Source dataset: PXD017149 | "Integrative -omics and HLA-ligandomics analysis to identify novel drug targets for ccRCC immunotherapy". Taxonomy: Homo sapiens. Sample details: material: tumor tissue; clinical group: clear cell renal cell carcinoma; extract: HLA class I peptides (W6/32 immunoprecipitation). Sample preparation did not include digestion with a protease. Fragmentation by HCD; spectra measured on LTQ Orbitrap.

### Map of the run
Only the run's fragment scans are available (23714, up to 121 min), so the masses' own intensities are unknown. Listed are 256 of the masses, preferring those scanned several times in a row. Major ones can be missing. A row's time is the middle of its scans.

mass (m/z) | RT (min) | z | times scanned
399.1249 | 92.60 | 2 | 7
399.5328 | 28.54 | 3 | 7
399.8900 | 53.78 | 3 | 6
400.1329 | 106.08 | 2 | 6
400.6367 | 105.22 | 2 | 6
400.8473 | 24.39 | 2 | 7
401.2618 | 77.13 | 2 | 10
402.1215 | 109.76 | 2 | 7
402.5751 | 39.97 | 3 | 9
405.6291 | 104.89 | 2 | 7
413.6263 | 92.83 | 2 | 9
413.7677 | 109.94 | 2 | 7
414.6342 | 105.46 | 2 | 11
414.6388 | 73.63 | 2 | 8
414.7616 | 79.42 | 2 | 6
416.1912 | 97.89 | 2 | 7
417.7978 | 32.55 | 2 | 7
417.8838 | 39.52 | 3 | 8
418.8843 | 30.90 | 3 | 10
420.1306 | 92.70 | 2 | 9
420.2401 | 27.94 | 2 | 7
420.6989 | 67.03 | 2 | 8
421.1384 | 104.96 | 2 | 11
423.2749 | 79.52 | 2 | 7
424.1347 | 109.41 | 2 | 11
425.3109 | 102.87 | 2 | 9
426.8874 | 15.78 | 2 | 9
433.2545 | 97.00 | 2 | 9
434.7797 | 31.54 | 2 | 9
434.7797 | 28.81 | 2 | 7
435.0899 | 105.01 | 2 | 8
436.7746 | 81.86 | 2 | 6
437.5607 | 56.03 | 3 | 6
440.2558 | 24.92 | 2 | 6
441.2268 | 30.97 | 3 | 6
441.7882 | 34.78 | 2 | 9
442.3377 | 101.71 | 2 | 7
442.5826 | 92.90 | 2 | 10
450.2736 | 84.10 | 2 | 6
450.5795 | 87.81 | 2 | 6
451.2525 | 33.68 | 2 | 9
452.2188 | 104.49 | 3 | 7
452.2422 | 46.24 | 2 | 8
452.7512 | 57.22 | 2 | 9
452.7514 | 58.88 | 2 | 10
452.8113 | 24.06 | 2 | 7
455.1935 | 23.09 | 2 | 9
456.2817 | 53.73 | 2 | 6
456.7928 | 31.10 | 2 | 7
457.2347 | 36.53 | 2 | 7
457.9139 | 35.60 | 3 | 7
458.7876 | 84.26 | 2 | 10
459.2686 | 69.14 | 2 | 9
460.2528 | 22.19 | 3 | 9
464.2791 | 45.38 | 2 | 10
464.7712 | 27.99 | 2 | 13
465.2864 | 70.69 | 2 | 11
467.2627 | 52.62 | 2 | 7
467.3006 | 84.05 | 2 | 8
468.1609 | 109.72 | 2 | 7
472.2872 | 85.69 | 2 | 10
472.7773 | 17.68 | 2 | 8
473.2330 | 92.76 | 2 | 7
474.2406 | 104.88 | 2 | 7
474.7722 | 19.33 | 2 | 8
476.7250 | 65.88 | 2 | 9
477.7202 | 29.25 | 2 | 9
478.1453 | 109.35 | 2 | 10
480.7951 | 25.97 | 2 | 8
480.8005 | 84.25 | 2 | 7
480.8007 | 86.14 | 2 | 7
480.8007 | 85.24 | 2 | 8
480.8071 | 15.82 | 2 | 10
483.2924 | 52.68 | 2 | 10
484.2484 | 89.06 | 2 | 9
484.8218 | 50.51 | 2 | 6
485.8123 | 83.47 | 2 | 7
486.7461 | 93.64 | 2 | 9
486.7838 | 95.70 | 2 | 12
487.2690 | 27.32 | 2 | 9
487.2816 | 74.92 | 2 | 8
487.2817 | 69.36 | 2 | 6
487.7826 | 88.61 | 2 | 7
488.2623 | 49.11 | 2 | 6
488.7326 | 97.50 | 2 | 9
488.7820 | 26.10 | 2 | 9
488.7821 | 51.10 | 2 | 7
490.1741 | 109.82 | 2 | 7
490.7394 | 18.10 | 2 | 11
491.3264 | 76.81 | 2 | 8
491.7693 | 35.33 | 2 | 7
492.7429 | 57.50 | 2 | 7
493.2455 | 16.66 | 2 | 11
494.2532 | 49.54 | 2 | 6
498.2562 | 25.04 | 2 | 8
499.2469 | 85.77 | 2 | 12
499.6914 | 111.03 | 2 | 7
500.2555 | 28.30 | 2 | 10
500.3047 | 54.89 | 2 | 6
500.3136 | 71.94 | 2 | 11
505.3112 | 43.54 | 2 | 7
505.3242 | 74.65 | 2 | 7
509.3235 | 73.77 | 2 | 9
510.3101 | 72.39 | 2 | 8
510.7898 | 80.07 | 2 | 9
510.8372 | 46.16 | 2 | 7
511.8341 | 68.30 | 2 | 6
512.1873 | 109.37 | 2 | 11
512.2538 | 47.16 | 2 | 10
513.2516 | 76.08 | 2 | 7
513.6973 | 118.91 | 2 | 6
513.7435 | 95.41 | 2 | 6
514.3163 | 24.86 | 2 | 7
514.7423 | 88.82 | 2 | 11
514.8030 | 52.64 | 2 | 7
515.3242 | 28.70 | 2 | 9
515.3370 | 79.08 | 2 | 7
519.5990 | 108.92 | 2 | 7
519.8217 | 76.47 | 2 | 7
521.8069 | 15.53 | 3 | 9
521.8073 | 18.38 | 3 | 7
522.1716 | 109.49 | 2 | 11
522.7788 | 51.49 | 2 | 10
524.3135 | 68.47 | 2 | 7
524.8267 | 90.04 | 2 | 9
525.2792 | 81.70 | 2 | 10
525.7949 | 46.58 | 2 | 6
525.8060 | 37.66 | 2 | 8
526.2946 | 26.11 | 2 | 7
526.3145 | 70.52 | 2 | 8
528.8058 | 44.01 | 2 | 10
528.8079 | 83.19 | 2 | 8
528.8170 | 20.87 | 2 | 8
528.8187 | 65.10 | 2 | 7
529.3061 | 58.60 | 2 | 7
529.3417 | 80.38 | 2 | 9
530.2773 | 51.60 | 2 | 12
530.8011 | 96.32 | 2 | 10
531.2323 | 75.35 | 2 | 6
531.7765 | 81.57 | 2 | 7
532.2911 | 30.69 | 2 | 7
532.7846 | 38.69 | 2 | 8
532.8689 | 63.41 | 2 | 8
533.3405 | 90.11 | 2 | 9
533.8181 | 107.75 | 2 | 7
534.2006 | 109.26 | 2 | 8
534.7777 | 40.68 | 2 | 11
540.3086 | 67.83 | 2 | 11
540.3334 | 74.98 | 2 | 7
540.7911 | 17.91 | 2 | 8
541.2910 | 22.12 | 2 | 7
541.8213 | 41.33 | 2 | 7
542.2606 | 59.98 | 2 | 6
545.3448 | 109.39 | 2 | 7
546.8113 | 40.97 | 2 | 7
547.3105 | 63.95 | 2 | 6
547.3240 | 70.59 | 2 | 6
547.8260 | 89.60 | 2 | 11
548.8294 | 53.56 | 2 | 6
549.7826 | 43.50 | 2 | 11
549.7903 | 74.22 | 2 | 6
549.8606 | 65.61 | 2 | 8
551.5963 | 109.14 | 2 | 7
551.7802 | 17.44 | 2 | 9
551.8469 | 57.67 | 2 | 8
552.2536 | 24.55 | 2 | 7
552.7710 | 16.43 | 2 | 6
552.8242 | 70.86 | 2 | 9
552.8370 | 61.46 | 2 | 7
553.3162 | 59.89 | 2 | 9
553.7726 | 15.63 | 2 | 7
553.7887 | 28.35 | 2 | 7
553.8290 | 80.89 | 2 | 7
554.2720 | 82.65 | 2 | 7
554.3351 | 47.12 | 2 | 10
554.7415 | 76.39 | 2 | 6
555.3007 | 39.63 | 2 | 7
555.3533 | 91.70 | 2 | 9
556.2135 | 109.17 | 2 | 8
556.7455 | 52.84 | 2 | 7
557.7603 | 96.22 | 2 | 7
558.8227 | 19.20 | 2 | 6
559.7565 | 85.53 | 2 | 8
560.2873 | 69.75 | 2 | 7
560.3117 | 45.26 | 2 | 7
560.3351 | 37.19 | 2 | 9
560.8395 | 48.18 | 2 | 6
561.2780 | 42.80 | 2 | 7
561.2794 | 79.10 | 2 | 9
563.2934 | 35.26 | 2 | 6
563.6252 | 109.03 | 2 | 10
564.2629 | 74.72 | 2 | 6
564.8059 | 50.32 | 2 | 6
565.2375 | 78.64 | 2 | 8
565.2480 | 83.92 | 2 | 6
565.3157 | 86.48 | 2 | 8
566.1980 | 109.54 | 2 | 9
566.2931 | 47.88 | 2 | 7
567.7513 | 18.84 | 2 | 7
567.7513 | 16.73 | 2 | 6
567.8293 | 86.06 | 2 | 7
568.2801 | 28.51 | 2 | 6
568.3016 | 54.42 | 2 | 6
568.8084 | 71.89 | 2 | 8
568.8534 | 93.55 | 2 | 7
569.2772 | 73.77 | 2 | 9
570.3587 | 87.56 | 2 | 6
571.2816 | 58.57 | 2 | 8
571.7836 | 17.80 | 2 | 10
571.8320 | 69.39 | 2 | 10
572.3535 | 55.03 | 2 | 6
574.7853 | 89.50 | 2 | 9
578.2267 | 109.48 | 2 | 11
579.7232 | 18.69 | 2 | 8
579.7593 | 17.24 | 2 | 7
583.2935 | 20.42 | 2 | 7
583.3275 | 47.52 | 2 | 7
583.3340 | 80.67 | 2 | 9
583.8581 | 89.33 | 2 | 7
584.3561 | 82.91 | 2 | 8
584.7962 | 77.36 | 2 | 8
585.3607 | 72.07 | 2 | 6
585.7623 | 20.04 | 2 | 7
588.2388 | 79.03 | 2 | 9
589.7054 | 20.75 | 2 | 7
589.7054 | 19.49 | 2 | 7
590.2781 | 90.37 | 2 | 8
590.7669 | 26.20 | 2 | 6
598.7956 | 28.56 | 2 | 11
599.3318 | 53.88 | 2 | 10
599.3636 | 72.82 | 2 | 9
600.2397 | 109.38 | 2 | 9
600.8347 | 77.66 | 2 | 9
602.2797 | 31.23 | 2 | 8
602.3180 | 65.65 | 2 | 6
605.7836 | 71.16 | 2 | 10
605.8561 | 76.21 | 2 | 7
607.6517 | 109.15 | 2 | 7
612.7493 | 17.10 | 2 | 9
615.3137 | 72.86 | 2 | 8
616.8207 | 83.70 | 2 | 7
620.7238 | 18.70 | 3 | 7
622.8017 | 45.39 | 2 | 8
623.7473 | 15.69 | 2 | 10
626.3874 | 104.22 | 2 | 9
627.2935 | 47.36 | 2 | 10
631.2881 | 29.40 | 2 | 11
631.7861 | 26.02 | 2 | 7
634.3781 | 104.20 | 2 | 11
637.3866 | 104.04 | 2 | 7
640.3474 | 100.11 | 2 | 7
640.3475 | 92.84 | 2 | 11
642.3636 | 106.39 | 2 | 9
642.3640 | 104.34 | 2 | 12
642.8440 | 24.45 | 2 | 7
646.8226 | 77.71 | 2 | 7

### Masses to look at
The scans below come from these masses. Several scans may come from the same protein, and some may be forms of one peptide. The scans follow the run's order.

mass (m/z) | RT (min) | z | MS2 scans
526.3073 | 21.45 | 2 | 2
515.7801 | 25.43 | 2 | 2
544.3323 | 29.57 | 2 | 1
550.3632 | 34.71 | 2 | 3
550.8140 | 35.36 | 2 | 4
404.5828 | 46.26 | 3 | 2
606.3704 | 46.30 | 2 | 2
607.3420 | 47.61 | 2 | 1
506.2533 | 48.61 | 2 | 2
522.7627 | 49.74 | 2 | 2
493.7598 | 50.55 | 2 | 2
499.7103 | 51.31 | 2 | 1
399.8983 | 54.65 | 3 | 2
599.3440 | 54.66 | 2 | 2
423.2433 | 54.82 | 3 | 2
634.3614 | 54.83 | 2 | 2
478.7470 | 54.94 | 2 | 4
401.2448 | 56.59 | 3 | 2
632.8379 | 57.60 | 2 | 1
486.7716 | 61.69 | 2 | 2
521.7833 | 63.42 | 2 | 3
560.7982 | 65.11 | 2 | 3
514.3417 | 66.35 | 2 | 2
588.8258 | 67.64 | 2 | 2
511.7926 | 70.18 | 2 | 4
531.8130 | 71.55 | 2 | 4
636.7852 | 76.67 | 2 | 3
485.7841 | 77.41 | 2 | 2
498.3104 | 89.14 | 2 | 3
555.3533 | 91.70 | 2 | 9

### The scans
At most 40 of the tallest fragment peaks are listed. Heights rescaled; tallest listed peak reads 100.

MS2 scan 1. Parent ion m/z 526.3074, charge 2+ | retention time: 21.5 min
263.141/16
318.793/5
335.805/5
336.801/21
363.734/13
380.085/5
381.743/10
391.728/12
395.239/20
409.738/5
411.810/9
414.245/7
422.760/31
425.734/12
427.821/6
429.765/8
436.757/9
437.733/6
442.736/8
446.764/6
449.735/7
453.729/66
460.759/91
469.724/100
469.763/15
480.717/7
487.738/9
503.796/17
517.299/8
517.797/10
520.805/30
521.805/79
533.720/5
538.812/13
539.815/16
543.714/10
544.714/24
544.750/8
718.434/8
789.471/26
Labelled peaks: 263.141 (y2) | 718.434 (b6) | 789.471 (b7) | 395.239 (b7^2+) | 460.759 (b8^2+) | 517.299 (parent-H2O^2+) | 517.797 (parent-NH3^2+)
ID: KRFKSAAML (prob. 90%)
Protein: Sterol O-acyltransferase 1 (SOAT1, P35610)

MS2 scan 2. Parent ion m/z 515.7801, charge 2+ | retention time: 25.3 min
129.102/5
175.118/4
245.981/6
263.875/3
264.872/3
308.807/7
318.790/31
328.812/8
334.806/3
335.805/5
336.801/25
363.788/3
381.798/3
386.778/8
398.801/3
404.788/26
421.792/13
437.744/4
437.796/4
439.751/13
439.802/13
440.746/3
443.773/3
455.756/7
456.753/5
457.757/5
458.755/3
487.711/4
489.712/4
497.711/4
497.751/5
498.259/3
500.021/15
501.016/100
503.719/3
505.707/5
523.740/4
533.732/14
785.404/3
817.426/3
Labelled peaks: 175.118 (y1) | 817.426 (y7) | 785.404 (b7)
ID: GRNWSAIAR (prob. 90%)
Protein: Nuclear receptor corepressor 2 (NCOR2, Q9Y618)

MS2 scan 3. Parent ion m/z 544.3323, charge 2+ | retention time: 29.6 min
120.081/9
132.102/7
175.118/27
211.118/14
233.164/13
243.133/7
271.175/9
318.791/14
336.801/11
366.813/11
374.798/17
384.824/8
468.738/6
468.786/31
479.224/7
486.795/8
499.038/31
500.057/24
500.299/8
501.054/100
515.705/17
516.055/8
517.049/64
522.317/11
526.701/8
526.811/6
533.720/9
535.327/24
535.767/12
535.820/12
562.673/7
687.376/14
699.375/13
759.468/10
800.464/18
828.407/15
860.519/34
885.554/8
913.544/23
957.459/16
Labelled peaks: 175.118 (y1) | 759.468 (y7) | 860.519 (y8) | 687.376 (b7) | 800.464 (b8) | 913.544 (b9) | 271.175 (y2-NH3) | 500.299 (y9-NH3^2+) | 211.118 (b2-NH3) | 885.554 (a9) | 535.327 (parent-H2O^2+) | 535.820 (parent-NH3^2+)
ID: ARTSASIILR (prob. 99%)
Protein: T-complex protein 1 subunit alpha (TCP1, P17987)

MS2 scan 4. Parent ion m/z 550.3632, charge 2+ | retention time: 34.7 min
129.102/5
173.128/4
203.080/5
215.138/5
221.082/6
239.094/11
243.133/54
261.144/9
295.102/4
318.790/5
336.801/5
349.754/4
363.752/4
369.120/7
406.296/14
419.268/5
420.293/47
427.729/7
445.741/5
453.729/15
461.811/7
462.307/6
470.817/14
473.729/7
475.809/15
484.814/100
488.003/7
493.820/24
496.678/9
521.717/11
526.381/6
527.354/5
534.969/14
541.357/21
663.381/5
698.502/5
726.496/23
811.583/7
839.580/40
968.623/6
Labelled peaks: 261.144 (y2) | 526.381 (b4) | 726.496 (b6) | 363.752 (b6^2+) | 839.580 (b7) | 420.293 (b7^2+) | 968.623 (b8) | 484.814 (b8^2+) | 243.133 (y2-H2O) | 475.809 (b8-H2O^2+) | 698.502 (a6) | 811.583 (a7) | 541.357 (parent-H2O^2+)
ID: KRLKTVLEL (prob. 95%)
Protein: Caprin-1 (CAPRIN1, Q14444)

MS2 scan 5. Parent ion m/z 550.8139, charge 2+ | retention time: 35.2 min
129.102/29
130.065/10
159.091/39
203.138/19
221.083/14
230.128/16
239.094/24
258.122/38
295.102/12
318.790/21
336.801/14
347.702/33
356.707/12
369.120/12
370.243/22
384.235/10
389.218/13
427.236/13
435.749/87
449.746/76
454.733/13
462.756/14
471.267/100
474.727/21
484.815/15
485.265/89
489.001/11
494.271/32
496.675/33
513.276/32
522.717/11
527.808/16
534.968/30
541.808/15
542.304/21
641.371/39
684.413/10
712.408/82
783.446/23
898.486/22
Labelled peaks: 203.138 (y2) | 389.218 (y3) | 384.235 (b3) | 513.276 (b4) | 641.371 (b5) | 712.408 (b6) | 356.707 (b6^2+) | 898.486 (b7) | 449.746 (b7^2+) | 485.265 (b8^2+) | 347.702 (b6-H2O^2+) | 684.413 (a6) | 541.808 (parent-H2O^2+) | 542.304 (parent-NH3^2+) | 230.128 (int(AW-CO)) | 258.122 (int(AW)) | 159.091 (immonium W)
ID: RQVEKAWAL (prob. 99%)
Protein: Bifunctional coenzyme A synthase (COASY, Q13057)

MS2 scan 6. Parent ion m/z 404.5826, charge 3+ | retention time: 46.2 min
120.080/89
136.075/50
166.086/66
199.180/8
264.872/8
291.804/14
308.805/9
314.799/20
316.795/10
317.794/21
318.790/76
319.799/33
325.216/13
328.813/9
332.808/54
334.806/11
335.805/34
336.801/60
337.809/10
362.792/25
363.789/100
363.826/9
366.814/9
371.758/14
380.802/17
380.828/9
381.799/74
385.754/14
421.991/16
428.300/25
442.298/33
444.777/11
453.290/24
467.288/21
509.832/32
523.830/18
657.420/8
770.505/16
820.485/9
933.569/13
Labelled peaks: 166.086 (y1) | 657.420 (b5) | 770.505 (b6) | 385.754 (b6^2+) | 442.298 (b7^2+) | 523.830 (b8^2+) | 120.080 (immonium F) | 136.075 (immonium Y)
ID: MRKKLILYF (prob. 99%)
Protein: Nuclear receptor corepressor 2 (NCOR2, Q9Y618)

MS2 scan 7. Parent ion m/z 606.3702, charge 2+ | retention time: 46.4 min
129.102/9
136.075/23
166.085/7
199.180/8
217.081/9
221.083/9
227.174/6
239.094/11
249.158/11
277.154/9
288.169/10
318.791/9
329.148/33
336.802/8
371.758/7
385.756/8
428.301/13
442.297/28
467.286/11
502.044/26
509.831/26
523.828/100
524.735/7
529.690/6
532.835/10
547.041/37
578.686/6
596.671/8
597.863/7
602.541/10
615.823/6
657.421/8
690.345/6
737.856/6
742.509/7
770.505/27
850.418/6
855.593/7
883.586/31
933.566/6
The same neutral mass as scan 6, at another charge and at about the same time. Shared peaks include scan 6's b5, b6, b6^2+, b7^2+, b8^2+ and y1.
Labelled peaks: 166.085 (y1) | 329.148 (y2) | 657.421 (b5) | 770.505 (b6) | 385.756 (b6^2+) | 883.586 (b7) | 442.297 (b7^2+) | 523.828 (b8^2+) | 742.509 (a6) | 855.593 (a7) | 199.180 (int(LI-CO)) | 227.174 (int(LI)) | 249.158 (int(LY-CO)) | 277.154 (int(LY)) | 136.075 (immonium Y)
ID: MRKKLILYF (prob. 95%)
Protein: Nuclear receptor corepressor 2 (NCOR2, Q9Y618)

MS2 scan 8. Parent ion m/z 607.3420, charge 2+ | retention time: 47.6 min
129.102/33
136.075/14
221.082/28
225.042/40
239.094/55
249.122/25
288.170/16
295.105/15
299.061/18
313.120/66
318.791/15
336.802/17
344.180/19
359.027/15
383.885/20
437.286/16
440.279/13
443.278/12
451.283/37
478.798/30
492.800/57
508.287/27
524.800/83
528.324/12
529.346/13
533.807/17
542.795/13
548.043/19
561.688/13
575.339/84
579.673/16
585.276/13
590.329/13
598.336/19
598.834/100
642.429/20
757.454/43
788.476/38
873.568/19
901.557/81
Labelled peaks: 313.120 (y2) | 528.324 (b4) | 788.476 (b6) | 901.557 (b7) | 451.283 (b7^2+) | 524.800 (b8^2+) | 249.122 (y2-CH4SO) | 873.568 (a7) | 575.339 (parent-CH4SO^2+) | 598.336 (parent-H2O^2+)
ID: KRKDFLIM(ox)F (prob. 99%)
Protein: Ceramide synthase 5 (CERS5, Q8N5B7)

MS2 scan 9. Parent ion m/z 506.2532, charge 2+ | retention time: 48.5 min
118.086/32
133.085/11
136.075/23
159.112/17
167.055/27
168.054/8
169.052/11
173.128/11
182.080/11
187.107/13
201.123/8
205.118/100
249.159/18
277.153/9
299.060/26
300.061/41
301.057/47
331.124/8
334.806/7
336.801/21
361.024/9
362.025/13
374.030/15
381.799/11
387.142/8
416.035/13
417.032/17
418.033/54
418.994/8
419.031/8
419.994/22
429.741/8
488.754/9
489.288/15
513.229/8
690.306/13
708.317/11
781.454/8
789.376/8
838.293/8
Labelled peaks: 118.086 (y1) | 205.118 (y2) | 277.153 (b2) | 708.317 (b6) | 187.107 (y2-H2O) | 690.306 (b6-H2O) | 789.376 (b7-H2O) | 249.159 (a2) | 331.124 (int(SQD)) | 136.075 (immonium Y)
ID: YLSQDTVSV (prob. 99%)
Protein: Cathepsin D (CTSD, P07339)

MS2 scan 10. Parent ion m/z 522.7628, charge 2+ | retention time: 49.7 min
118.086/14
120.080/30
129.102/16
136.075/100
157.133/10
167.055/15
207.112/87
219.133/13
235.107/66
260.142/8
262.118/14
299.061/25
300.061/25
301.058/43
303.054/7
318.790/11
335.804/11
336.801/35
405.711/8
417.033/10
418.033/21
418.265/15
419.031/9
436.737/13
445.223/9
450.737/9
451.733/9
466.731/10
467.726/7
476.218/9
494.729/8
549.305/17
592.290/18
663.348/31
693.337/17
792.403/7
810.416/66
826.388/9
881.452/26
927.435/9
Labelled peaks: 118.086 (y1) | 219.133 (y2) | 418.265 (y4) | 549.305 (y5) | 663.348 (y6) | 810.416 (y7) | 405.711 (y7^2+) | 881.452 (y8) | 235.107 (b2) | 826.388 (b7) | 927.435 (b8) | 792.403 (y7-H2O) | 207.112 (a2) | 260.142 (int(MK)) | 262.118 (int(FN)) | 445.223 (int(NMKA)) | 120.080 (immonium F) | 136.075 (immonium Y)
ID: YAFNMKATV (prob. 99%)
Protein: Heat shock cognate 71 kDa protein (HSPA8, P11142)

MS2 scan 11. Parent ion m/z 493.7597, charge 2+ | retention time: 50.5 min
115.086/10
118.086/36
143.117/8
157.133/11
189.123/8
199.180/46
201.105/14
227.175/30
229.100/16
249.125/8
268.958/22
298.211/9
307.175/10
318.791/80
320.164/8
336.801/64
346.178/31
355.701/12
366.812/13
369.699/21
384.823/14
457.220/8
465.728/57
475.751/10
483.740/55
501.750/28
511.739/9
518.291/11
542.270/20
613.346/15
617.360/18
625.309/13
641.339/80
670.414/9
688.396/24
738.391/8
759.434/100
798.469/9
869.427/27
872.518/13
Labelled peaks: 118.086 (y1) | 249.125 (y2) | 346.178 (y3) | 320.164 (y6^2+) | 542.270 (b5) | 641.339 (b6) | 738.391 (b7) | 369.699 (b7^2+) | 869.427 (b8) | 157.133 (a2) | 613.346 (a6) | 457.220 (int(YHGV))
ID: AIYHGVPMV (prob. 99%)
Protein: UDP-glucuronosyltransferase 2A1 (UGT2A1, P0DTE4) (or a close relative)

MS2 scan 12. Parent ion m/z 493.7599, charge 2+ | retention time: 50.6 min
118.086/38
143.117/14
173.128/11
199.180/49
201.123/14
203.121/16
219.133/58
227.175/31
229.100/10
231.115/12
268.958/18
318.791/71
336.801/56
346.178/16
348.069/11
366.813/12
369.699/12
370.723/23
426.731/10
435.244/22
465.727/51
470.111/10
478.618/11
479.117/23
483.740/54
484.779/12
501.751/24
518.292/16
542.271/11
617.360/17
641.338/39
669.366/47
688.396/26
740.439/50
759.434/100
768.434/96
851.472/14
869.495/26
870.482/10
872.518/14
Same precursor as scan 11 and at about the same time. Recurring here: that scan's b5, b6, b7^2+, y1 and y3.
Labelled peaks: 118.086 (y1) | 346.178 (y3) | 542.271 (b5) | 641.338 (b6) | 369.699 (b7^2+) | 231.115 (y2-H2O)
ID: AIYHGVPMV (prob. 90%)
Protein: UDP-glucuronosyltransferase 2A1 (UGT2A1, P0DTE4) (or a close relative)

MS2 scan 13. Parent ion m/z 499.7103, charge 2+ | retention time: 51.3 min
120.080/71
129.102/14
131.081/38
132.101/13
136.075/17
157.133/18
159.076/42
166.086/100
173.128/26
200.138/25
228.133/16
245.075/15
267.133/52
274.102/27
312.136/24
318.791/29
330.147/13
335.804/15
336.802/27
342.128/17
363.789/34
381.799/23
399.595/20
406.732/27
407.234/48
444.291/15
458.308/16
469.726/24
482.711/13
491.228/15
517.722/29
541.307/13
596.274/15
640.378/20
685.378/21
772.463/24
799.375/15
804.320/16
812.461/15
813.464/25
Labelled peaks: 166.086 (y1) | 267.133 (y2) | 596.274 (y5) | 159.076 (b2) | 274.102 (b3) | 131.081 (a2) | 312.136 (int(PMT-H2O)) | 330.147 (int(PMT)) | 342.128 (int(DEP)) | 120.080 (immonium F)
ID: SADEPMTTF (prob. 99%)
Protein: Transcription elongation factor A protein 1 (TCEA1, P23193) (or a close relative)

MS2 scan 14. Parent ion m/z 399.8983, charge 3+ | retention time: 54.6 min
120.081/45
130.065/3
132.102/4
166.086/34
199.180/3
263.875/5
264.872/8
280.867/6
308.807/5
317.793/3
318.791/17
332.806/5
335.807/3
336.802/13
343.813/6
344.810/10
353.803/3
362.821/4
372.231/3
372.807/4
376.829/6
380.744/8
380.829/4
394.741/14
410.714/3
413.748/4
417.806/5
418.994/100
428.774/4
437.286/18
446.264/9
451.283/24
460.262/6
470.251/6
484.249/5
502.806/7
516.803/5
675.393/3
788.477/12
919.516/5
Relative to scan 8, the neutral mass is about 16.00 Da lighter. The peaks in common include that scan's b6 and b7^2+. Shifted by that mass, divided by the ion's charge: scan 8's b8^2+ to 516.803.
Labelled peaks: 166.086 (y1) | 675.393 (b5) | 788.477 (b6) | 394.741 (b6^2+) | 451.283 (b7^2+) | 516.803 (b8^2+) | 120.081 (immonium F)
ID: KRKDFLIMF (prob. 99%)
Protein: Ceramide synthase 5 (CERS5, Q8N5B7)

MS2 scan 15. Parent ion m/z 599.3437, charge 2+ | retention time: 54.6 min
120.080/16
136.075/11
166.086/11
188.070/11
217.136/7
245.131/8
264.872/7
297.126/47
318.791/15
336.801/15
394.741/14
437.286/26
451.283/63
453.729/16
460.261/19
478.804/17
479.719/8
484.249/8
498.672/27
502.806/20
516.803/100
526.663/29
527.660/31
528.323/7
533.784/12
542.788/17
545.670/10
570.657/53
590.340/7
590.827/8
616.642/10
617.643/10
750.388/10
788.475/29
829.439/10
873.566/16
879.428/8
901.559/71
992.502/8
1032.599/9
The same neutral mass as scan 14, at another charge and at about the same time. The peaks in common include that scan's b6, b6^2+, b7^2+, b8^2+ and y1.
Labelled peaks: 166.086 (y1) | 297.126 (y2) | 528.323 (b4) | 788.475 (b6) | 394.741 (b6^2+) | 901.559 (b7) | 451.283 (b7^2+) | 1032.599 (b8) | 516.803 (b8^2+) | 873.566 (a7) | 590.340 (parent-H2O^2+) | 590.827 (parent-NH3^2+) | 217.136 (int(IM-CO)) | 245.131 (int(IM)) | 120.080 (immonium F)
ID: KRKDFLIMF (prob. 99%)
Protein: Ceramide synthase 5 (CERS5, Q8N5B7)

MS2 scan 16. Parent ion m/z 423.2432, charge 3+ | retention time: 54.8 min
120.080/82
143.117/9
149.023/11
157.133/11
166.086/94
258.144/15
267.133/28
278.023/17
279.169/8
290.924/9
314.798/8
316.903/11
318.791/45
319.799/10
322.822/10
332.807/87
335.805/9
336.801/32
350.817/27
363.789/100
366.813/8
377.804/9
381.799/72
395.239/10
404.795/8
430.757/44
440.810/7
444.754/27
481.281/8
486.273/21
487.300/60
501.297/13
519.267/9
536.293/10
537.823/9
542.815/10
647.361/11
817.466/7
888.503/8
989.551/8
Labelled peaks: 166.086 (y1) | 267.133 (y2) | 519.267 (b5) | 647.361 (b6) | 817.466 (b8) | 888.503 (b9) | 444.754 (b9^2+) | 501.297 (b10^2+) | 542.815 (b11-H2O^2+) | 120.080 (immonium F)
ID: GRFGTKGLAITF (prob. 99%)
Protein: Spliceosome RNA helicase DDX39B (DDX39B, Q13838) (or a close relative)

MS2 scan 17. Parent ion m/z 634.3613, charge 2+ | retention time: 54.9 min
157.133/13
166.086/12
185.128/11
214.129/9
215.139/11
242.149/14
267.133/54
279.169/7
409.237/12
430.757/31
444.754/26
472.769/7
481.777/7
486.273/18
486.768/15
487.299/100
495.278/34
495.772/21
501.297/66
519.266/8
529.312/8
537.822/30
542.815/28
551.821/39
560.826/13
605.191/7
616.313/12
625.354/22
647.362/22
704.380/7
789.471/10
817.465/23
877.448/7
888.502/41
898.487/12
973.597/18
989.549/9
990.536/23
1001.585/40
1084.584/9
Same neutral mass as scan 16, in a different charge state and at about the same time. Recurring here: scan 16's b5, b6, b8, b9, b9^2+, b10^2+, y1 and y2.
Labelled peaks: 166.086 (y1) | 267.133 (y2) | 214.129 (b2) | 519.266 (b5) | 647.362 (b6) | 704.380 (b7) | 817.465 (b8) | 409.237 (b8^2+) | 888.502 (b9) | 444.754 (b9^2+) | 1001.585 (b10) | 501.297 (b10^2+) | 551.821 (b11^2+) | 542.815 (b11-H2O^2+) | 789.471 (a8) | 973.597 (a10) | 625.354 (parent-H2O^2+) | 157.133 (int(LA-CO)) | 185.128 (int(LA)) | 215.139 (int(IT)) | 242.149 (int(GLA))
ID: GRFGTKGLAITF (prob. 99%)
Protein: Spliceosome RNA helicase DDX39B (DDX39B, Q13838) (or a close relative)

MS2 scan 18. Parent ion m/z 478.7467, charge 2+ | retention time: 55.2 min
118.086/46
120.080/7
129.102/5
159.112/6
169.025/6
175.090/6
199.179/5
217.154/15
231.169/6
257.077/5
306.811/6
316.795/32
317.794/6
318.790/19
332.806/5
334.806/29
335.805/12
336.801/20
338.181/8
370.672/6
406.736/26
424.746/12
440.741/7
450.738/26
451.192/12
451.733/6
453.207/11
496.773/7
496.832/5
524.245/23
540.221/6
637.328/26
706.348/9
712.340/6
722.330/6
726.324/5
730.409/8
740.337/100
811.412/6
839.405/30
Labelled peaks: 118.086 (y1) | 217.154 (y2) | 338.181 (b3) | 453.207 (b4) | 524.245 (b5) | 637.328 (b6) | 740.337 (b7) | 370.672 (b7^2+) | 839.405 (b8) | 722.330 (b7-H2O) | 712.340 (a7) | 811.412 (a8)
ID: SLHDALCVV (prob. 99%)
Protein: T-complex protein 1 subunit alpha (TCP1, P17987)

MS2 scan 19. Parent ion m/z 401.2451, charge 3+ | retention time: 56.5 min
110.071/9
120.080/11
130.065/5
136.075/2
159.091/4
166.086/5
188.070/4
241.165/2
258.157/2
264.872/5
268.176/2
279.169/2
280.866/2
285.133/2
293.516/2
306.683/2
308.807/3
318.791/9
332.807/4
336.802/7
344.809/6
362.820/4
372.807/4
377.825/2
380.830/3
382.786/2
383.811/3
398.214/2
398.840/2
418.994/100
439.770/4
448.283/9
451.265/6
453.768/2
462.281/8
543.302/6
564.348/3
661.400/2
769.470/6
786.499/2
Labelled peaks: 166.086 (y1) | 279.169 (y2) | 786.499 (b6) | 462.281 (b7^2+) | 268.176 (b2-NH3) | 769.470 (b6-NH3) | 453.768 (b7-NH3^2+) | 110.071 (immonium H) | 120.080 (immonium F)
ID: KRLQLFHLF (prob. 90%)
Protein: N-acetyltransferase 8 (NAT8, Q9UHE5)
Likely interfering peptide: SRIWPLYLR, charge 3, m/z 401.90; its peaks: 451.265 (y3) | 543.302 (b4) | 564.348 (y4) | 661.400 (y5)

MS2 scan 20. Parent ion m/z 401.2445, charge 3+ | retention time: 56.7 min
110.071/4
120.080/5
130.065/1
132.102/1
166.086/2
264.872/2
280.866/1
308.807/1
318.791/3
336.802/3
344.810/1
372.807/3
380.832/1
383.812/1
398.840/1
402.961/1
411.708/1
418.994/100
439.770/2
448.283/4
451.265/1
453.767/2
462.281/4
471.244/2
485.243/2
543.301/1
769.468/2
Labelled peaks: 166.086 (y1) | 462.281 (b7^2+) | 769.468 (b6-NH3) | 453.767 (b7-NH3^2+) | 110.071 (immonium H) | 120.080 (immonium F)
ID: KRLQLFHLF (prob. 90%)
Protein: N-acetyltransferase 8 (NAT8, Q9UHE5)

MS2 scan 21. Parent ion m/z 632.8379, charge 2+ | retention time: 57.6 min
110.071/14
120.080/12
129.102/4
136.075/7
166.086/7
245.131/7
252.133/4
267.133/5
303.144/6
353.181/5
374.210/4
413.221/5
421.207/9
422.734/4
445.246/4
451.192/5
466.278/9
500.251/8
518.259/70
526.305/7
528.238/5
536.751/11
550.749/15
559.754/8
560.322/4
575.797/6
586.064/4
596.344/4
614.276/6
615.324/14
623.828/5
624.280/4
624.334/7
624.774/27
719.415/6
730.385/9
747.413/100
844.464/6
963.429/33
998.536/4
Labelled peaks: 166.086 (y1) | 267.133 (y2) | 421.207 (y4) | 518.259 (y5) | 747.413 (b6) | 374.210 (b6^2+) | 844.464 (b7) | 422.734 (b7^2+) | 998.536 (b9) | 500.251 (y5-H2O) | 303.144 (b2-NH3) | 730.385 (b6-NH3) | 719.415 (a6) | 623.828 (parent-H2O^2+) | 252.133 (int(PPG)) | 353.181 (int(PPGT)) | 120.080 (immonium F) | 136.075 (immonium Y) | 624.334 (parent-H2O^2+ iso1)
ID: YRVTLNPPGTF (prob. 90%)
Protein: NADH dehydrogenase [ubiquinone] 1 alpha subcomplex subunit 11 (NDUFA11, Q86Y39)

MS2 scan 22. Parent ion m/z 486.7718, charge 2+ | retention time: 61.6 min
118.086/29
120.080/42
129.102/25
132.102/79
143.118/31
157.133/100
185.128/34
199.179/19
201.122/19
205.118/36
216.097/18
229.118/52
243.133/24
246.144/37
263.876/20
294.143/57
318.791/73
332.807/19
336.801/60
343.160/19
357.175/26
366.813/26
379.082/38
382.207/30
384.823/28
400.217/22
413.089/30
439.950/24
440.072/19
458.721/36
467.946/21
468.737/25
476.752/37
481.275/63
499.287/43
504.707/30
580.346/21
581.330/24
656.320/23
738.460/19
Labelled peaks: 132.102 (y1) | 246.144 (y2) | 185.128 (b2) | 400.217 (b4) | 499.287 (b5) | 229.118 (y2-NH3) | 357.175 (y3-H2O) | 382.207 (b4-H2O) | 481.275 (b5-H2O) | 580.346 (b6-H2O) | 581.330 (b6-NH3) | 157.133 (a2) | 343.160 (int(VEN))
ID: ALNTVVENL (prob. 99%)
Protein: Cytoglobin (CYGB, Q8WWM9)

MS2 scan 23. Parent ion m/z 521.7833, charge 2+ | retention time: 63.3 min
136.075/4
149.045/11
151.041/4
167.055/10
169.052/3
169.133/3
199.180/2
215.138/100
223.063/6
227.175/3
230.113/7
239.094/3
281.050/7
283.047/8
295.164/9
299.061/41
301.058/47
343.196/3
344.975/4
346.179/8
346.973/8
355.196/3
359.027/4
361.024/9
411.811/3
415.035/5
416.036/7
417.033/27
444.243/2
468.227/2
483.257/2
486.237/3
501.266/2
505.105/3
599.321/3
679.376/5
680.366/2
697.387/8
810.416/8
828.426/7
Labelled peaks: 215.138 (y2) | 346.179 (y3) | 599.321 (y6) | 230.113 (b2) | 343.196 (b3) | 444.243 (b4) | 501.266 (b5) | 697.387 (b7) | 828.426 (b8) | 483.257 (b5-H2O) | 679.376 (b7-H2O) | 810.416 (b8-H2O) | 355.196 (int(TGPV))
ID: TQLTGPVMPV (prob. 99%)
Protein: Large ribosomal subunit protein eL13 (RPL13, P26373)

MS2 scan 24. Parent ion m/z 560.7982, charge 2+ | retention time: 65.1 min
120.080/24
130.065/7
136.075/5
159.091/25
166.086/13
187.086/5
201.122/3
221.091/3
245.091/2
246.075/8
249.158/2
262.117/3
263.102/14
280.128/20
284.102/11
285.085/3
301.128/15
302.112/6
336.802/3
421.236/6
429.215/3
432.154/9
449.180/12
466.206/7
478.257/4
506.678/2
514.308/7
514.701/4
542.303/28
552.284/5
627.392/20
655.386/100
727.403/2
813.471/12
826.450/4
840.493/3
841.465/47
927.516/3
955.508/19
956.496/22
Labelled peaks: 166.086 (y1) | 280.128 (y2) | 466.206 (y3) | 429.215 (b4) | 542.303 (b5) | 655.386 (b6) | 841.465 (b7) | 421.236 (b7^2+) | 955.508 (b8) | 478.257 (b8^2+) | 262.117 (y2-H2O) | 263.102 (y2-NH3) | 449.180 (y3-NH3) | 514.308 (a5) | 627.392 (a6) | 813.471 (a7) | 927.516 (a8) | 552.284 (parent-NH3^2+) | 301.128 (int(WN)) | 120.080 (immonium F) | 159.091 (immonium W)
ID: ARSNLIWNF (prob. 99%)
Protein: DnaJ homolog subfamily C member 13 (DNAJC13, O75165)

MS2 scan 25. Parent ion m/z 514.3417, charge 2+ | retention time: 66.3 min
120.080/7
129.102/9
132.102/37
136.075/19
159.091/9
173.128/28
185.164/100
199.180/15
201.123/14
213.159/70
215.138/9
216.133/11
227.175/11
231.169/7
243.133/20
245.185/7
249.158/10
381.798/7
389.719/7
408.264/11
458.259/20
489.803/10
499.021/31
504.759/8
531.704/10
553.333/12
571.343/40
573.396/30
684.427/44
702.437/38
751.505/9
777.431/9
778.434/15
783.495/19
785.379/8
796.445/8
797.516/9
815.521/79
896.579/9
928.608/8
Labelled peaks: 132.102 (y1) | 245.185 (y2) | 573.396 (y5) | 702.437 (y6) | 815.521 (y7) | 408.264 (y7^2+) | 928.608 (y8) | 213.159 (b2) | 783.495 (b7) | 896.579 (b8) | 227.175 (y2-H2O) | 684.427 (y6-H2O) | 797.516 (y7-H2O) | 185.164 (a2) | 215.138 (int(LE-CO)) | 216.133 (int(SK)) | 243.133 (int(LE)) | 458.259 (int(LESK))
ID: VLLESKILL (prob. 99%)
Protein: DENN domain-containing protein 4C (DENND4C, Q5VZ89)

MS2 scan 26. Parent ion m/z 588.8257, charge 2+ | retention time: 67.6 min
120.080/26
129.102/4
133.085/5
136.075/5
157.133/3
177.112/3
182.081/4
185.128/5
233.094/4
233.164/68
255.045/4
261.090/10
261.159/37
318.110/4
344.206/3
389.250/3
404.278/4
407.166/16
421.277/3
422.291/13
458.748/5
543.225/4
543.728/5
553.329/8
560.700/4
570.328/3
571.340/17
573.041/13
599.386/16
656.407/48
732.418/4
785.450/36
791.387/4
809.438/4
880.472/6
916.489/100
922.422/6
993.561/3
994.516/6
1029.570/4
Labelled peaks: 389.250 (y3) | 599.386 (y5) | 656.407 (y6) | 785.450 (y7) | 916.489 (y8) | 458.748 (y8^2+) | 1029.570 (y9) | 261.159 (b2) | 233.164 (a2) | 233.094 (int(ME-CO)) | 261.090 (int(ME)) | 318.110 (int(MEG)) | 120.080 (immonium F)
ID: FIMEGPLTRI (prob. 99%)
Protein: Son of sevenless homolog 2 (SOS2, Q07890)

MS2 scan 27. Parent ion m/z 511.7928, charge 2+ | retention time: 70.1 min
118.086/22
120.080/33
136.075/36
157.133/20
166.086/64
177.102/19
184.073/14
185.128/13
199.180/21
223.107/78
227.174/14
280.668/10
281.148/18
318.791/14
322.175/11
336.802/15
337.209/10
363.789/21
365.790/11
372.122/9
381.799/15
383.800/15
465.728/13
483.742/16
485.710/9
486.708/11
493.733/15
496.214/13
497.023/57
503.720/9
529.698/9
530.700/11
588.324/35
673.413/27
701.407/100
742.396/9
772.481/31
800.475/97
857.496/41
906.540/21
Labelled peaks: 166.086 (y1) | 223.107 (y2) | 322.175 (y3) | 588.324 (b5) | 701.407 (b6) | 800.475 (b7) | 857.496 (b8) | 673.413 (a6) | 772.481 (a7) | 120.080 (immonium F)
ID: GRNIFIVGF (prob. 99%)
Protein: Solute carrier family 23 member 3 (SLC23A3, Q6PIS1)

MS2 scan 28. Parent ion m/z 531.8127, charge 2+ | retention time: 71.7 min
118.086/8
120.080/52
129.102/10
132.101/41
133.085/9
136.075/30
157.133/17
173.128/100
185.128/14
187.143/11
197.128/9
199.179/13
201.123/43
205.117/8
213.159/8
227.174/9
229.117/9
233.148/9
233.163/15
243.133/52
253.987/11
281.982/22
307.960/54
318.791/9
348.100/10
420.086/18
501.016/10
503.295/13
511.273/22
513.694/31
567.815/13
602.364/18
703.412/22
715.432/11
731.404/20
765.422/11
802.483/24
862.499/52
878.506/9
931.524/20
Labelled peaks: 132.101 (y1) | 715.432 (y6) | 862.499 (y7) | 201.123 (b2) | 703.412 (b6) | 802.483 (b7) | 931.524 (b8) | 243.133 (y2-H2O) | 173.128 (a2) | 213.159 (int(LV)) | 229.117 (int(VE)) | 503.295 (int(LFNK)) | 120.080 (immonium F)
ID: SLFNKLVEL (prob. 99%)
Protein: Selenocysteine insertion sequence-binding protein 2-like (SECISBP2L, Q93073)

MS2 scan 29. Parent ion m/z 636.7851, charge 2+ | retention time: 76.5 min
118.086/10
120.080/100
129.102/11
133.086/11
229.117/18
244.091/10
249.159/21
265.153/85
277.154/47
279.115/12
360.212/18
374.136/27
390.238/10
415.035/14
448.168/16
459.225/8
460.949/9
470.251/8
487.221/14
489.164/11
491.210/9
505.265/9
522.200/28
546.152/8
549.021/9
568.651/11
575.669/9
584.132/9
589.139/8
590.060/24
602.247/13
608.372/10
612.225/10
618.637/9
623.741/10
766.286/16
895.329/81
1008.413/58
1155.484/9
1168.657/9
Labelled peaks: 118.086 (y1) | 265.153 (y2) | 279.115 (b2) | 522.200 (b4) | 766.286 (b6) | 895.329 (b7) | 1008.413 (b8) | 1155.484 (b9) | 244.091 (int(QD)) | 374.136 (int(PM(ox)E)) | 487.221 (int(PM(ox)EI)) | 489.164 (int(DPM(ox)E)) | 120.080 (immonium F)
ID: FMQDPM(ox)EIFV (prob. 98%)
Protein: Spliceosome RNA helicase DDX39B (DDX39B, Q13838)

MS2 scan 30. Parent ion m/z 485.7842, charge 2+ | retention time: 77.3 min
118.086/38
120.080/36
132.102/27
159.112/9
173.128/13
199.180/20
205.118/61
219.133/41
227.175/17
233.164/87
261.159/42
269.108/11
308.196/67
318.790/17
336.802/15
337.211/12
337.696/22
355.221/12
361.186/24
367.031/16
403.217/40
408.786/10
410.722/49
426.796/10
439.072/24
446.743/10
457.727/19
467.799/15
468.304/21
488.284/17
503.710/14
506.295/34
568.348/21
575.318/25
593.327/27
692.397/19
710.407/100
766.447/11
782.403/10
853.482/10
Labelled peaks: 118.086 (y1) | 205.118 (y2) | 403.217 (y4) | 710.407 (y7) | 261.159 (b2) | 568.348 (b5) | 766.447 (b7) | 853.482 (b8) | 692.397 (y7-H2O) | 233.164 (a2) | 308.196 (int(LPP)) | 506.295 (int(PPLPT)) | 593.327 (int(PPLPTS)) | 120.080 (immonium F)
ID: FLPPLPTSV (prob. 99%)
Protein: Bifunctional coenzyme A synthase (COASY, Q13057)

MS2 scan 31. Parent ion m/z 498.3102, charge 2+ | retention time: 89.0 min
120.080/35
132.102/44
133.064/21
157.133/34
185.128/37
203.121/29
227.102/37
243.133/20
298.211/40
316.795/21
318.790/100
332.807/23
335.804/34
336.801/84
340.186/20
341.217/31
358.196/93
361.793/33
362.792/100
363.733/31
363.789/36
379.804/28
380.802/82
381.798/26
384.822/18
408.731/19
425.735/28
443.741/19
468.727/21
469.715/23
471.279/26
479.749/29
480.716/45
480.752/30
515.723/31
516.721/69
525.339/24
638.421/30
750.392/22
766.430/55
Labelled peaks: 132.102 (y1) | 358.196 (y3) | 471.279 (y4) | 185.128 (b2) | 298.211 (b3) | 525.339 (b5) | 638.421 (b6) | 243.133 (y2-H2O) | 340.186 (y3-H2O) | 157.133 (a2) | 341.217 (int(LVQ))
ID: ALLVQLPEL (prob. 99%)
Protein: Sorting nexin-10 (SNX10, Q9Y5X0)

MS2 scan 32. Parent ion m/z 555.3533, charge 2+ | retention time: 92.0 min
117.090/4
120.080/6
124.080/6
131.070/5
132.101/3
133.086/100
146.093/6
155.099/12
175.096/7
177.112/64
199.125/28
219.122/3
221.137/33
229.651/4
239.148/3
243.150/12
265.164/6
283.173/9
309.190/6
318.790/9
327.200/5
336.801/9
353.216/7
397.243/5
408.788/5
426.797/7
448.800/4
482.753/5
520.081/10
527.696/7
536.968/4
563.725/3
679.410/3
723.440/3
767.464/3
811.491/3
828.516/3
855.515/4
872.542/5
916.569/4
Labelled peaks: -
ID: no reliable match

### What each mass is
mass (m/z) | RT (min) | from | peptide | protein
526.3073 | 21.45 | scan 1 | KRFKSAAML | SOAT1
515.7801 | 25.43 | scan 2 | GRNWSAIAR | NCOR2
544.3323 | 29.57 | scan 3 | ARTSASIILR | TCP1
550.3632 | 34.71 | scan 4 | KRLKTVLEL | CAPRIN1
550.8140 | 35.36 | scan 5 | RQVEKAWAL | COASY
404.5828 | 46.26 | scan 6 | MRKKLILYF | NCOR2
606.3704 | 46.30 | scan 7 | MRKKLILYF | NCOR2
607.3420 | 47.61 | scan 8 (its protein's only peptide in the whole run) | KRKDFLIM(ox)F | CERS5 (rests on one peptide)
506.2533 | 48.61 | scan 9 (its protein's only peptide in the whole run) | YLSQDTVSV | CTSD (rests on one peptide)
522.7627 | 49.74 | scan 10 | YAFNMKATV | HSPA8
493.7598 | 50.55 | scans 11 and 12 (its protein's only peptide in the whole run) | AIYHGVPMV | UGT2A1 (or a close relative) (rests on one peptide)
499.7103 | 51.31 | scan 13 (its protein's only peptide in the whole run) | SADEPMTTF | TCEA1 (or a close relative) (rests on one peptide)
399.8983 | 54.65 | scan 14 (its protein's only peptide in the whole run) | KRKDFLIMF | CERS5 (rests on one peptide)
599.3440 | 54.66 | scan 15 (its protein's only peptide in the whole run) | KRKDFLIMF | CERS5 (rests on one peptide)
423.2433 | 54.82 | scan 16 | GRFGTKGLAITF | DDX39B (or a close relative)
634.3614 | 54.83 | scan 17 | GRFGTKGLAITF | DDX39B (or a close relative)
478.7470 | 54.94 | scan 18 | SLHDALCVV | TCP1
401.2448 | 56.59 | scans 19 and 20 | KRLQLFHLF | NAT8
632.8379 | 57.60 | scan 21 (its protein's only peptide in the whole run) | YRVTLNPPGTF | NDUFA11 (rests on one peptide)
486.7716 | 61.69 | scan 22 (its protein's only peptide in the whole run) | ALNTVVENL | CYGB (rests on one peptide)
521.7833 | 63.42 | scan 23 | TQLTGPVMPV | RPL13
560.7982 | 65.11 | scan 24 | ARSNLIWNF | DNAJC13
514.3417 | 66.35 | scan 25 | VLLESKILL | DENND4C
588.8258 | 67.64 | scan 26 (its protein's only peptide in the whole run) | FIMEGPLTRI | SOS2 (rests on one peptide)
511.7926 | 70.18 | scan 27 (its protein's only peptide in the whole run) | GRNIFIVGF | SLC23A3 (rests on one peptide)
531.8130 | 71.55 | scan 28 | SLFNKLVEL | SECISBP2L
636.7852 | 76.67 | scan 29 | FMQDPM(ox)EIFV | DDX39B
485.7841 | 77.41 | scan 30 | FLPPLPTSV | COASY
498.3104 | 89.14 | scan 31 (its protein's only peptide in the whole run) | ALLVQLPEL | SNX10 (rests on one peptide)
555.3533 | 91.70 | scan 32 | no label | -

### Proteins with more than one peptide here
- Scans 2, 6 and 7: 2 peptides of Nuclear receptor corepressor 2 (NCOR2, Q9Y618). These scans cover residues 276-284 and 631-639 of its 2514 residues.
- Scans 3 and 18: 2 peptides of T-complex protein 1 subunit alpha (TCP1, P17987). These scans cover residues 369-378 and 391-399 of its 556 residues.
- Scans 5 and 30: 2 peptides of Bifunctional coenzyme A synthase (COASY, Q13057). These scans cover residues 96-104 and 543-551 of its 564 residues.
- Scans 16, 17 and 29: 2 peptides of Spliceosome RNA helicase DDX39B (DDX39B, Q13838). These scans cover residues 242-251 and 379-390 of its 428 residues. 1 of the peptides could also come from a close relative.